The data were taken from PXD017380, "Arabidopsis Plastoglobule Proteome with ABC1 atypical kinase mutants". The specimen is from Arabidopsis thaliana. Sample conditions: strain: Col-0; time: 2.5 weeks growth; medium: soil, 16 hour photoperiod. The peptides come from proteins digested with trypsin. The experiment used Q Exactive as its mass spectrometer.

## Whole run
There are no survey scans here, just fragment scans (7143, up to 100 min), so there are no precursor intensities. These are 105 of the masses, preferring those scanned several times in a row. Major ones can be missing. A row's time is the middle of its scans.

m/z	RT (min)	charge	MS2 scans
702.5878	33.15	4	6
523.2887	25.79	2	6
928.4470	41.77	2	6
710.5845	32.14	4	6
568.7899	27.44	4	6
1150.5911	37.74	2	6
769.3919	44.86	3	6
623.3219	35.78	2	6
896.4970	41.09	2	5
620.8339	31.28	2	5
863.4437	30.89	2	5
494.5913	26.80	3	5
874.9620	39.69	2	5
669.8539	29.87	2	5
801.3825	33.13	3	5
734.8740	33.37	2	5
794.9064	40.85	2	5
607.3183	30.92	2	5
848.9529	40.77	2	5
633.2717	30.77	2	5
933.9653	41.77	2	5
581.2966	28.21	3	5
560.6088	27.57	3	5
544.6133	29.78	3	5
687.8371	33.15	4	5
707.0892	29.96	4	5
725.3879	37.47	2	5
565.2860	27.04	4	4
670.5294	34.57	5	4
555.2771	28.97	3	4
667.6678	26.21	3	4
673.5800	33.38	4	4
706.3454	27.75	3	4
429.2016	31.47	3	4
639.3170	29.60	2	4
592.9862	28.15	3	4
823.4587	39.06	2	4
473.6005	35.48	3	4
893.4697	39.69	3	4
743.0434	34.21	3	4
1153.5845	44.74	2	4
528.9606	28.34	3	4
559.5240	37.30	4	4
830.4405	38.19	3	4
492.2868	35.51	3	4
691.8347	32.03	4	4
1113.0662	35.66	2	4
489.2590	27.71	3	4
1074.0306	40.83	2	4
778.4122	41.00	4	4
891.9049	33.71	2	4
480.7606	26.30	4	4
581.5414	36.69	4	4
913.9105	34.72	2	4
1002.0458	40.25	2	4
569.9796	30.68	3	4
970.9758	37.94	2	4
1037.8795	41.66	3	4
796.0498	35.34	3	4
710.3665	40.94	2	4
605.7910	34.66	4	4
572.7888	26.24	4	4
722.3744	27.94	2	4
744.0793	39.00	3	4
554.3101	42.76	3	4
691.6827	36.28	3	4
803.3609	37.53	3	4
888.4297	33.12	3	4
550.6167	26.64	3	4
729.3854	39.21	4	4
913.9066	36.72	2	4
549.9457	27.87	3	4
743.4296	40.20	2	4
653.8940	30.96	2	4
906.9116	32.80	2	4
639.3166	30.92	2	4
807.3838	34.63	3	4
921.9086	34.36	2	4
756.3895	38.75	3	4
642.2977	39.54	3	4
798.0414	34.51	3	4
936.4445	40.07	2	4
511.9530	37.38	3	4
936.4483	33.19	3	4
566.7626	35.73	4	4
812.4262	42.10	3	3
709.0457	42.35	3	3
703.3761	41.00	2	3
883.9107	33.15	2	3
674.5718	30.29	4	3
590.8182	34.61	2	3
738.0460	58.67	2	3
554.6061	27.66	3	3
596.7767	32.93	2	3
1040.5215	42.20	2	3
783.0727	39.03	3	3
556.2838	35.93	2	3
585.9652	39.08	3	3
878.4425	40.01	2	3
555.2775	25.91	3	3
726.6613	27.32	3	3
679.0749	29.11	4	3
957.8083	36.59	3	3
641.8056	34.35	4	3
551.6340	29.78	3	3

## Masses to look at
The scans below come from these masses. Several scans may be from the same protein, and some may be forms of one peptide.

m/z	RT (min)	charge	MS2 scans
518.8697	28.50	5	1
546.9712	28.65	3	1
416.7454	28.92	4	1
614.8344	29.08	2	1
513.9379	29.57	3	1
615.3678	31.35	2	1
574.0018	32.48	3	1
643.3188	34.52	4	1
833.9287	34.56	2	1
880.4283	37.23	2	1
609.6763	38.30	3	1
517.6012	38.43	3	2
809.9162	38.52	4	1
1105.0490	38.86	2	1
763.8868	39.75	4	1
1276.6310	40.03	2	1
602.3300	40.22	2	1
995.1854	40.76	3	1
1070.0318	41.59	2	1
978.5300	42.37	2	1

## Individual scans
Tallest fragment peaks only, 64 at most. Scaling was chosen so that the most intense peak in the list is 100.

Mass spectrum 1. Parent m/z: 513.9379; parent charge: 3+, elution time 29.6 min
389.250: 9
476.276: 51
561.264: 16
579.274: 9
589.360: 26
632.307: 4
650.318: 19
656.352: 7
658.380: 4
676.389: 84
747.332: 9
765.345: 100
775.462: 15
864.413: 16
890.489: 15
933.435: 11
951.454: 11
Peptide candidates: {"KGYETADVSISLEK": 0.90}
Ions assigned:
y4+ 476.276
b5-H2O+ 561.264
b5+ 579.274
y5+ 589.360
b6-H2O+ 632.307
b6+ 650.318
y6-H2O+ 658.380
y6+ 676.389
b7-H2O+ 747.332
b7+ 765.345
y7+ 775.462
b8+ 864.413
y8+ 890.489
b9-H2O+ 933.435
b9+ 951.454

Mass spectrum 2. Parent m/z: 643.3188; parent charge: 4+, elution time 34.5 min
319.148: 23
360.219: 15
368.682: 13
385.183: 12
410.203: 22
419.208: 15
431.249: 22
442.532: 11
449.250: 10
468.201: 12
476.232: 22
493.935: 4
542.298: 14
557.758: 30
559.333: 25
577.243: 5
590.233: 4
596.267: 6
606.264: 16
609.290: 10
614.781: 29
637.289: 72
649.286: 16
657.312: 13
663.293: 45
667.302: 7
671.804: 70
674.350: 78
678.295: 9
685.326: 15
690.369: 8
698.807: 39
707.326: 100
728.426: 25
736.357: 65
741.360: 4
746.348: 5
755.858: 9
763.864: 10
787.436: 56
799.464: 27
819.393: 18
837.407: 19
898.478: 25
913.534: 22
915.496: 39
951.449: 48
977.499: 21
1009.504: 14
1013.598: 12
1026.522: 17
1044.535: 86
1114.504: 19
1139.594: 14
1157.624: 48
Peptide candidates: {"HHQAYVTNYNNALEQLDQAVNK": 0.99}
Ions assigned:
b5++ 319.148
b6++ 368.682
b7-H2O++ 410.203
b7++ 419.208
y8-H2O++ 449.250
b8++ 476.232
y5-NH3+ 542.298
b9++ 557.758
b10-NH3++ 606.264
a5+ 609.290
b10++ 614.781
b5+ 637.289
b11-NH3++ 663.293
b11++ 671.804
y6+ 674.350
b12-NH3++ 698.807
b12++ 707.326
b6+ 736.357
b13++ 763.864
y7+ 787.436
b7-H2O+ 819.393
b7+ 837.407
y8+ 915.496
b8+ 951.449
y9-H2O+ 1026.522
y9+ 1044.535
b9+ 1114.504
y10+ 1157.624

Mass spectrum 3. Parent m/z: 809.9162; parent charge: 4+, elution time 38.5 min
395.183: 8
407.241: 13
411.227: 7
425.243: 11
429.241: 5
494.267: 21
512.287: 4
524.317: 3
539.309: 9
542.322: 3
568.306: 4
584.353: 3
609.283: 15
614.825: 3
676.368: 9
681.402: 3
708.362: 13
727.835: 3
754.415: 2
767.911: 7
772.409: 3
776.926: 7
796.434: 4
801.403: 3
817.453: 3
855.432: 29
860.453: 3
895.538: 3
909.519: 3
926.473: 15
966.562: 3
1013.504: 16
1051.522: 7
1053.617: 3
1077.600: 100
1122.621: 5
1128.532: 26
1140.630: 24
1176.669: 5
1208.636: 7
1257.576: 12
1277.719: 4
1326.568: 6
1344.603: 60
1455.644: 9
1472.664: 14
Peptide candidates: {"VNITEKPIASSPDLSVLQSEDSAFVDSPYK": 0.90}
Ions assigned:
b4-NH3+ 411.227
y4+ 494.267
y5+ 609.283
y6+ 708.362
y13-H2O++ 727.835
b15-H2O++ 767.911
b15++ 776.926
b16-H2O++ 817.453
y7+ 855.432
b8+ 895.538
y8+ 926.473
b9+ 966.562
y9+ 1013.504
b10+ 1053.617
b11-H2O+ 1122.621
y10+ 1128.532
b11+ 1140.630
y11+ 1257.576
y12+ 1344.603
y13-NH3+ 1455.644
y13+ 1472.664

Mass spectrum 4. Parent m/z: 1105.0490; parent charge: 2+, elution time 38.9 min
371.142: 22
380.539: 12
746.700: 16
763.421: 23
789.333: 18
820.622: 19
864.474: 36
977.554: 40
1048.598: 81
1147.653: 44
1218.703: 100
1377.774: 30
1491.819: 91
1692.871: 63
Peptide candidates: {"SDSVEEADSAAVAITTTDLVSK": 0.90}
Ions assigned:
y7+ 763.421
y8+ 864.474
y9+ 977.554
y10+ 1048.598
y11+ 1147.653
y12+ 1218.703
y15+ 1491.819

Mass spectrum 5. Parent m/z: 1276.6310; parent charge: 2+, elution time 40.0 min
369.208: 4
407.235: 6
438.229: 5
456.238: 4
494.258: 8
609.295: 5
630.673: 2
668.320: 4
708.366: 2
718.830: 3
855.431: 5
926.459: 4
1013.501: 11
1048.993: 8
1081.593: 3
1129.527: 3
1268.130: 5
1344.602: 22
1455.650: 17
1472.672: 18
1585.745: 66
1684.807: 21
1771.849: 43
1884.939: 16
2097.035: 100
Compared with scan 3, the neutral mass is about 684.39 Da lighter. Recurring here: that scan's y4+, y5+, y6+, y7+, y8+, y9+, y12+ and y13+. Shifted by that mass: scan 3's b11+ to 456.238 (b5+ here).
Peptide candidates: {"PIASSPDLSVLQSEDSAFVDSPYK": 0.99}
Ions assigned:
b4+ 369.208
y3+ 407.235
b5-H2O+ 438.229
b5+ 456.238
y4+ 494.258
y5+ 609.295
b7+ 668.320
y6+ 708.366
y7+ 855.431
y8+ 926.459
y9+ 1013.501
y19++ 1048.993
precursor-NH3++ 1268.130
y12+ 1344.602
y13-NH3+ 1455.650
y13+ 1472.672
y14+ 1585.745
y15+ 1684.807
y16+ 1771.849
y17+ 1884.939
y19+ 2097.035

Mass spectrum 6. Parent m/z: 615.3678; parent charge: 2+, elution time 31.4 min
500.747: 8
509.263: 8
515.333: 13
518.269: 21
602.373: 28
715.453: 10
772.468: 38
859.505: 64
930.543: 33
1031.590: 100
Peptide candidates: {"VVTASGLSGAVIR": 0.99}
Ions assigned:
y5+ 515.333
y7+ 715.453
y8+ 772.468
y9+ 859.505
y10+ 930.543
y11+ 1031.590

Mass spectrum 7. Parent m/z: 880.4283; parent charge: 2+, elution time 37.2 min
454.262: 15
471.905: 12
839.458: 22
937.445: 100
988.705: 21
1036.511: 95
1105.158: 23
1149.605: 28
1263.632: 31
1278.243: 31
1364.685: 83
Peptide candidates: {"TFM(+15.99)TNLVSW(+31.99)EAVSAR": 0.35}
Ions assigned:
y8+ 937.445
y9+ 1036.511
y10+ 1149.605
y11+ 1263.632
y12+ 1364.685

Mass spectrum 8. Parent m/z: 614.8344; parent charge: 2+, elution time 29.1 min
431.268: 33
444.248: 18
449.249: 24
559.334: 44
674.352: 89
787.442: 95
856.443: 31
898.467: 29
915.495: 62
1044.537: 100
Compared with scan 2, the neutral mass is about 1341.59 Da lighter. Shared peaks include scan 2's y6+, y7+, y8+ and y9+.
Peptide candidates: {"ALEQLDQAVNK": 0.99}
Ions assigned:
y4+ 431.268
y8-H2O++ 449.249
y5+ 559.334
y6+ 674.352
y7+ 787.442
y8-NH3+ 898.467
y8+ 915.495
y9+ 1044.537

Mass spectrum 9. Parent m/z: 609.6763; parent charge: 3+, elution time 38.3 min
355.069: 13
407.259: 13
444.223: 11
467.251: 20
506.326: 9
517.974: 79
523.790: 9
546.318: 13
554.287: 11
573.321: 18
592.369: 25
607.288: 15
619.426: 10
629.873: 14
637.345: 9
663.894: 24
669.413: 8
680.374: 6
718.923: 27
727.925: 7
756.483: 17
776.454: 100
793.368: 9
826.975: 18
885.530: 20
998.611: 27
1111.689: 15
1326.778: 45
Peptide candidates: {"SSTPQSQIIEHIVLFK": 0.99}
Ions assigned:
y3+ 407.259
y4+ 506.326
y13+++ 517.974
y5+ 619.426
y11++ 663.894
y12-H2O++ 718.923
y12++ 727.925
y6+ 756.483
y13++ 776.454
y14++ 826.975
y7+ 885.530
y8+ 998.611
y9+ 1111.689
y11+ 1326.778

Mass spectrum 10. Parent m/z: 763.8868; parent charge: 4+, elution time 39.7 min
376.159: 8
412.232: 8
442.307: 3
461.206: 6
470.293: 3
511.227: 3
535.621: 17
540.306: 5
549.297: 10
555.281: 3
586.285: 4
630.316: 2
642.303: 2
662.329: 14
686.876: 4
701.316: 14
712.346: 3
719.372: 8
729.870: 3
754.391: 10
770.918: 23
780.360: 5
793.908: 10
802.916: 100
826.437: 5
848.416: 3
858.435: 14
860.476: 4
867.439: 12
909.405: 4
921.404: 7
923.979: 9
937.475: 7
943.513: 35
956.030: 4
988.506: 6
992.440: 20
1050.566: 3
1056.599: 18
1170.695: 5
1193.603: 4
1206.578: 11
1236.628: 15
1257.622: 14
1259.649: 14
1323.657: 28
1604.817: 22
Peptide candidates: {"TLPDLPYDYGALEPAISGEIM(+15.99)QIHHQK": 0.85}
Ions assigned:
y3+ 412.232
y14+++ 535.621
b5+ 540.306
y4+ 549.297
internal PAISGE 555.281
y11++ 662.329
internal PDLPYD 701.316
y13++ 754.391
y14-CH4SO++ 770.918
y14-H2O++ 793.908
y14++ 802.916
y15-H2O++ 858.435
y15++ 867.439
y16++ 923.979
y7+ 937.475
y8+ 1050.566
b11+ 1206.578
y10+ 1236.628
y11-CH4SO+ 1259.649
y11+ 1323.657
y14+ 1604.817

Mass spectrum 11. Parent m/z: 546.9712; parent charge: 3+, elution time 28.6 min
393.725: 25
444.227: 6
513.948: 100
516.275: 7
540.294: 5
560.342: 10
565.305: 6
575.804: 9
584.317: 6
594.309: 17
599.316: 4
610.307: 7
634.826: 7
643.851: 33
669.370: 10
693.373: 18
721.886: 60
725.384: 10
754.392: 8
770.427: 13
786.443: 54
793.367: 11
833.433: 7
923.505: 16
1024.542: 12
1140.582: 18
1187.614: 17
Peptide candidates: {"VPGVVYTHPEVASVGK": 0.99}
Ions assigned:
y8++ 393.725
y15+++ 513.948
y6+ 560.342
y11++ 594.309
y12-H2O++ 634.826
y12++ 643.851
y13++ 693.373
y14++ 721.886
y15++ 770.427
y8+ 786.443
y9+ 923.505
y10+ 1024.542
y11+ 1187.614

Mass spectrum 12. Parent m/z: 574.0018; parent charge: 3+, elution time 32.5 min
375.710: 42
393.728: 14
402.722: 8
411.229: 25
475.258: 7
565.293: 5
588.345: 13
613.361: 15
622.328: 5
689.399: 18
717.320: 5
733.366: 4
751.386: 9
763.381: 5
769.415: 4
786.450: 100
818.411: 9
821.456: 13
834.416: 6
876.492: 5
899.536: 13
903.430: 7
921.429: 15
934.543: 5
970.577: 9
Peptide candidates: {"KEELLHALPTLVNSR": 0.99}
Ions assigned:
b6++ 375.710
y7++ 393.728
b7-NH3++ 402.722
b7++ 411.229
y4+ 475.258
y5+ 588.345
b5+ 613.361
y6+ 689.399
y7-NH3+ 769.415
y7+ 786.450
b7+ 821.456
y8+ 899.536
b8+ 934.543
y9+ 970.577

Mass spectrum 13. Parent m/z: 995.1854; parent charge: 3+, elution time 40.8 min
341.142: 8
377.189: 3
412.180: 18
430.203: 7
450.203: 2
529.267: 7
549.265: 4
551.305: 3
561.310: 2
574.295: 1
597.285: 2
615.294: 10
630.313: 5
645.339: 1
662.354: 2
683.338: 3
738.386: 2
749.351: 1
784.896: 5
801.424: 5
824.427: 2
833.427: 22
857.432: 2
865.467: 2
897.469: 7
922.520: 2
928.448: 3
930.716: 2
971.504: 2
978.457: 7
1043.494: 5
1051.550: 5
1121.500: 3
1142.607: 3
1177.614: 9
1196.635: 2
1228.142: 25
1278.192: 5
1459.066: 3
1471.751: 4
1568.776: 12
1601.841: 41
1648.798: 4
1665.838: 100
Peptide candidates: {"(+42.01)-AASSAVTANYVLKPPPFALDALEPHM(+15.99)SK": 0.90}
Ions assigned:
b4-H2O+ 341.142
b5-H2O+ 412.180
internal TANY 450.203
b6+ 529.267
y5-H2O+ 597.285
y5+ 615.294
b7+ 630.313
b8-H2O+ 683.338
y14++ 784.896
y15-CH4SO++ 801.424
y15-H2O++ 824.427
y15++ 833.427
y7+ 857.432
y16-CH4SO++ 865.467
y16++ 897.469
y8+ 928.448
b10+ 978.457
y9+ 1043.494
y21++ 1177.614
y22++ 1228.142
y13+ 1471.751
y14+ 1568.776
y15-CH4SO+ 1601.841
y15-NH3+ 1648.798
y15+ 1665.838

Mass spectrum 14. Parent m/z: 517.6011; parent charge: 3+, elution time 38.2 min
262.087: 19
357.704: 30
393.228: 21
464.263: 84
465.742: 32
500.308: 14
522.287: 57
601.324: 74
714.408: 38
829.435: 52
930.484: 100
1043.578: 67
Peptide candidates: {"VM(+15.99)NFLTDLHAAFR": 0.99}
Ions assigned:
internal M(+15.99)N 262.087
y6++ 357.704
y3+ 393.228
y4+ 464.263
y8++ 465.742
y9++ 522.287
y5+ 601.324
y6+ 714.408
y7+ 829.435
y8+ 930.484

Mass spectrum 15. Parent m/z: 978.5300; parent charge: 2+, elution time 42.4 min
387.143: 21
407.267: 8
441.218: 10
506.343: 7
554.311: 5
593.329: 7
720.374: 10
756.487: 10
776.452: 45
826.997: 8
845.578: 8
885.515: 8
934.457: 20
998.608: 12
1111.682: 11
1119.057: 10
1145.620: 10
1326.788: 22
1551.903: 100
Compared with scan 9, the neutral mass is about 129.04 Da heavier. The peaks in common include scan 9's y3+, y6+, y7+, y8+, y9+, y11+ and y13++.
Peptide candidates: {"(+42.01)-SSSTPQSQIIEHIVLFK": 0.99}
Ions assigned:
y3+ 407.267
y4+ 506.343
y6+ 756.487
y13++ 776.452
y7+ 885.515
y8+ 998.608
y9+ 1111.682
y11+ 1326.788
y13+ 1551.903

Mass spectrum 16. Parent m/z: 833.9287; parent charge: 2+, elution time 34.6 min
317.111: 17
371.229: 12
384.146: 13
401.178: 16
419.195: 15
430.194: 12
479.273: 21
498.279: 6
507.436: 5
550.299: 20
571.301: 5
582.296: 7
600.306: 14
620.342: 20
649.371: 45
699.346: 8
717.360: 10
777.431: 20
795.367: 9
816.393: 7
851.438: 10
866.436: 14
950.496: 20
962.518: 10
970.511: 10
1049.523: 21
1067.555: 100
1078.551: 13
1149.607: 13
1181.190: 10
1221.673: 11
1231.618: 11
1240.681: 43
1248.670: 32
Peptide candidates: {"GLISGGDPPGVQAVQGQS": 0.90}
Ions assigned:
internal SGGD 317.111
b4+ 371.229
y4-H2O+ 401.178
y4+ 419.195
b7-H2O+ 582.296
b7+ 600.306
y7-H2O+ 699.346
y7+ 717.360
b10+ 851.438
b11+ 950.496
y10+ 970.511
y11-H2O+ 1049.523
y11+ 1067.555
b12+ 1078.551
b13+ 1149.607
b14-NH3+ 1231.618
b14+ 1248.670

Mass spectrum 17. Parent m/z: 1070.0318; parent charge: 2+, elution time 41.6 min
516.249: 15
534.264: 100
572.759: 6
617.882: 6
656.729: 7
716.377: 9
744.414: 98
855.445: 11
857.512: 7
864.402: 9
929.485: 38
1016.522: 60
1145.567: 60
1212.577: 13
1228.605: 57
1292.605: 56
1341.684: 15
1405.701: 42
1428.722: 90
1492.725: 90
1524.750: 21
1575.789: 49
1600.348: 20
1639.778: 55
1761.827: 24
Peptide candidates: {"ISLGEFSLM(+15.99)ESGQPLPFDR": 0.99}
Ions assigned:
y4-H2O+ 516.249
y4+ 534.264
b7-H2O+ 716.377
y6+ 744.414
y7-NH3+ 855.445
y8+ 929.485
y9+ 1016.522
y10+ 1145.567
y11-CH4SO+ 1228.605
y11+ 1292.605
y12-CH4SO+ 1341.684
y12+ 1405.701
y13-CH4SO+ 1428.722
b14+ 1492.725
y14-CH4SO+ 1575.789
y14+ 1639.778

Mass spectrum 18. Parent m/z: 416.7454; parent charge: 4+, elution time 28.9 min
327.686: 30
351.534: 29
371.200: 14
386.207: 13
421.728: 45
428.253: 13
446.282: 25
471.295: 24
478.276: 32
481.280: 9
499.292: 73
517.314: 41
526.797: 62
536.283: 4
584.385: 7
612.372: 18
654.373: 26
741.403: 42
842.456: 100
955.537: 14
Peptide candidates: {"KADLAIPITSHASLAR": 0.99}
Ions assigned:
y6++ 327.686
y10+++ 351.534
y7++ 371.200
y8++ 421.728
b4+ 428.253
a5+ 471.295
y9++ 478.276
b5-H2O+ 481.280
b5+ 499.292
y5+ 517.314
y10++ 526.797
internal PITSH 536.283
b6+ 612.372
y6+ 654.373
y7+ 741.403
y8+ 842.456
y9+ 955.537

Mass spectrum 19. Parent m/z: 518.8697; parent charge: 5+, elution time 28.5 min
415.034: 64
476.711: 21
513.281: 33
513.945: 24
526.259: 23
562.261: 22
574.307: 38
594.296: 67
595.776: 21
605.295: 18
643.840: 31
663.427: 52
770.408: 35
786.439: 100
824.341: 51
Against scan 11, this peptide measures about 951.42 Da heavier. Recurring here: scan 11's y8+, y11++, y12++ and y15+++.
Peptide candidates: {"HGHVDYDKVPGVVYTHPEVASVGK": 0.90}
Ions assigned:
b8++ 476.711
y15+++ 513.945
b9++ 526.259
y11++ 594.296
y12++ 643.840
y15++ 770.408
y8+ 786.439
b7+ 824.341

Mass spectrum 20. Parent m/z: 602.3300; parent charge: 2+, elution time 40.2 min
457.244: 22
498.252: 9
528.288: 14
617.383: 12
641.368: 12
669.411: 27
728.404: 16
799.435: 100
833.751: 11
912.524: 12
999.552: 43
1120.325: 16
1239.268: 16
Peptide candidates: {"GFSIASIAYFK": 0.99}
Ions assigned:
y3+ 457.244
y4+ 528.288
y5+ 641.368
y6+ 728.404
y7+ 799.435
y8+ 912.524
y9+ 999.552

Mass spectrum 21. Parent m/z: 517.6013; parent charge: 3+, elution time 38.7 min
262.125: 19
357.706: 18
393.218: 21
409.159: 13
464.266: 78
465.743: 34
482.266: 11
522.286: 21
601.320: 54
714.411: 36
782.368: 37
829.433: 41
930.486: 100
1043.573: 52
Same precursor as scan 14 and at about the same time. Shared peaks include that scan's y4+, y5+, y6+, y6++, y7+, y8+, y8++ and y9++.
Peptide candidates: {"VM(+15.99)NFLTDLHAAFR": 0.99}
Ions assigned:
y6++ 357.706
y3+ 393.218
y4+ 464.266
y8++ 465.743
y9++ 522.286
y5+ 601.320
y6+ 714.411
y7+ 829.433
y8+ 930.486
y9+ 1043.573

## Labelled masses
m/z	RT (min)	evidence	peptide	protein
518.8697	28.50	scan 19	HGHVDYDKVPGVVYTHPEVASVGK	LPD1
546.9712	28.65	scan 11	VPGVVYTHPEVASVGK	LPD1
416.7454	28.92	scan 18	KADLAIPITSHASLAR	FER1
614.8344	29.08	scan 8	ALEQLDQAVNK	MSD1
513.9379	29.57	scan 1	KGYETADVSISLEK	SKL1
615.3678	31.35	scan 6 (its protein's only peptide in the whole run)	VVTASGLSGAVIR	Peroxisomal membrane 22 kDa (Mpv17/PMP22) family protein (A0A178UCS7) (rests on one peptide)
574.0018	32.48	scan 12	KEELLHALPTLVNSR	At2g37500
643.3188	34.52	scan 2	HHQAYVTNYNNALEQLDQAVNK	MSD1
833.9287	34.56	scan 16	GLISGGDPPGVQAVQGQS	hypothetical protein (A0A7G2EDV1)
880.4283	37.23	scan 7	TFM(+15.99)TNLVSW(+31.99)EAVSAR (only a guess)	FSD1, if the peptide is right
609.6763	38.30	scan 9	SSTPQSQIIEHIVLFK	UP3
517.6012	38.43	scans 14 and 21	VM(+15.99)NFLTDLHAAFR	hypothetical protein (A0A7G2EDV1)
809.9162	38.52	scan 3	VNITEKPIASSPDLSVLQSEDSAFVDSPYK	PSRP2
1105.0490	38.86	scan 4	SDSVEEADSAAVAITTTDLVSK	At2g37500
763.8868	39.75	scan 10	TLPDLPYDYGALEPAISGEIM(+15.99)QIHHQK	MSD1
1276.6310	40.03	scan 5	PIASSPDLSVLQSEDSAFVDSPYK	PSRP2
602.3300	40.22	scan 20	GFSIASIAYFK	UP3
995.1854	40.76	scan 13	(+42.01)-AASSAVTANYVLKPPPFALDALEPHM(+15.99)SK	FSD1
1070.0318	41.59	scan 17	ISLGEFSLM(+15.99)ESGQPLPFDR	At2g37500
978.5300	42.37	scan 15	(+42.01)-SSSTPQSQIIEHIVLFK	UP3

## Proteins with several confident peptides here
- Scans 2, 8 and 10: 3 peptides of Superoxide dismutase [Mn] 1, mitochondrial (MSD1, O81235). These scans cover residues 32-80 of its 231 residues.
- Scans 3 and 5: 2 peptides of Small ribosomal subunit protein cS22 (PSRP2, Q8VYM4). These scans cover residues 149-178 of its 253 residues.
- Scans 4, 12 and 17: 3 peptides of Arginine biosynthesis bifunctional protein ArgJ, chloroplastic (At2g37500, Q9ZUR7). These scans cover residues 182-218 and 400-418 of its 468 residues.
- Scans 9, 15 and 20: 3 peptides of Stress-response A/B barrel domain-containing protein UP3 (UP3, Q9SIP1). These scans cover residues 40-56 and 208-218 of its 263 residues.
- Scans 11 and 19: 2 peptides of Dihydrolipoyl dehydrogenase 1, mitochondrial (LPD1, Q9M5K3). These scans cover residues 380-403 of its 507 residues.
- Scans 14, 16 and 21: 2 peptides of hypothetical protein (AT9943_LOCUS8707, A0A7G2EDV1). These scans cover residues 1287-1299 and 1333-1350 of its 1350 residues.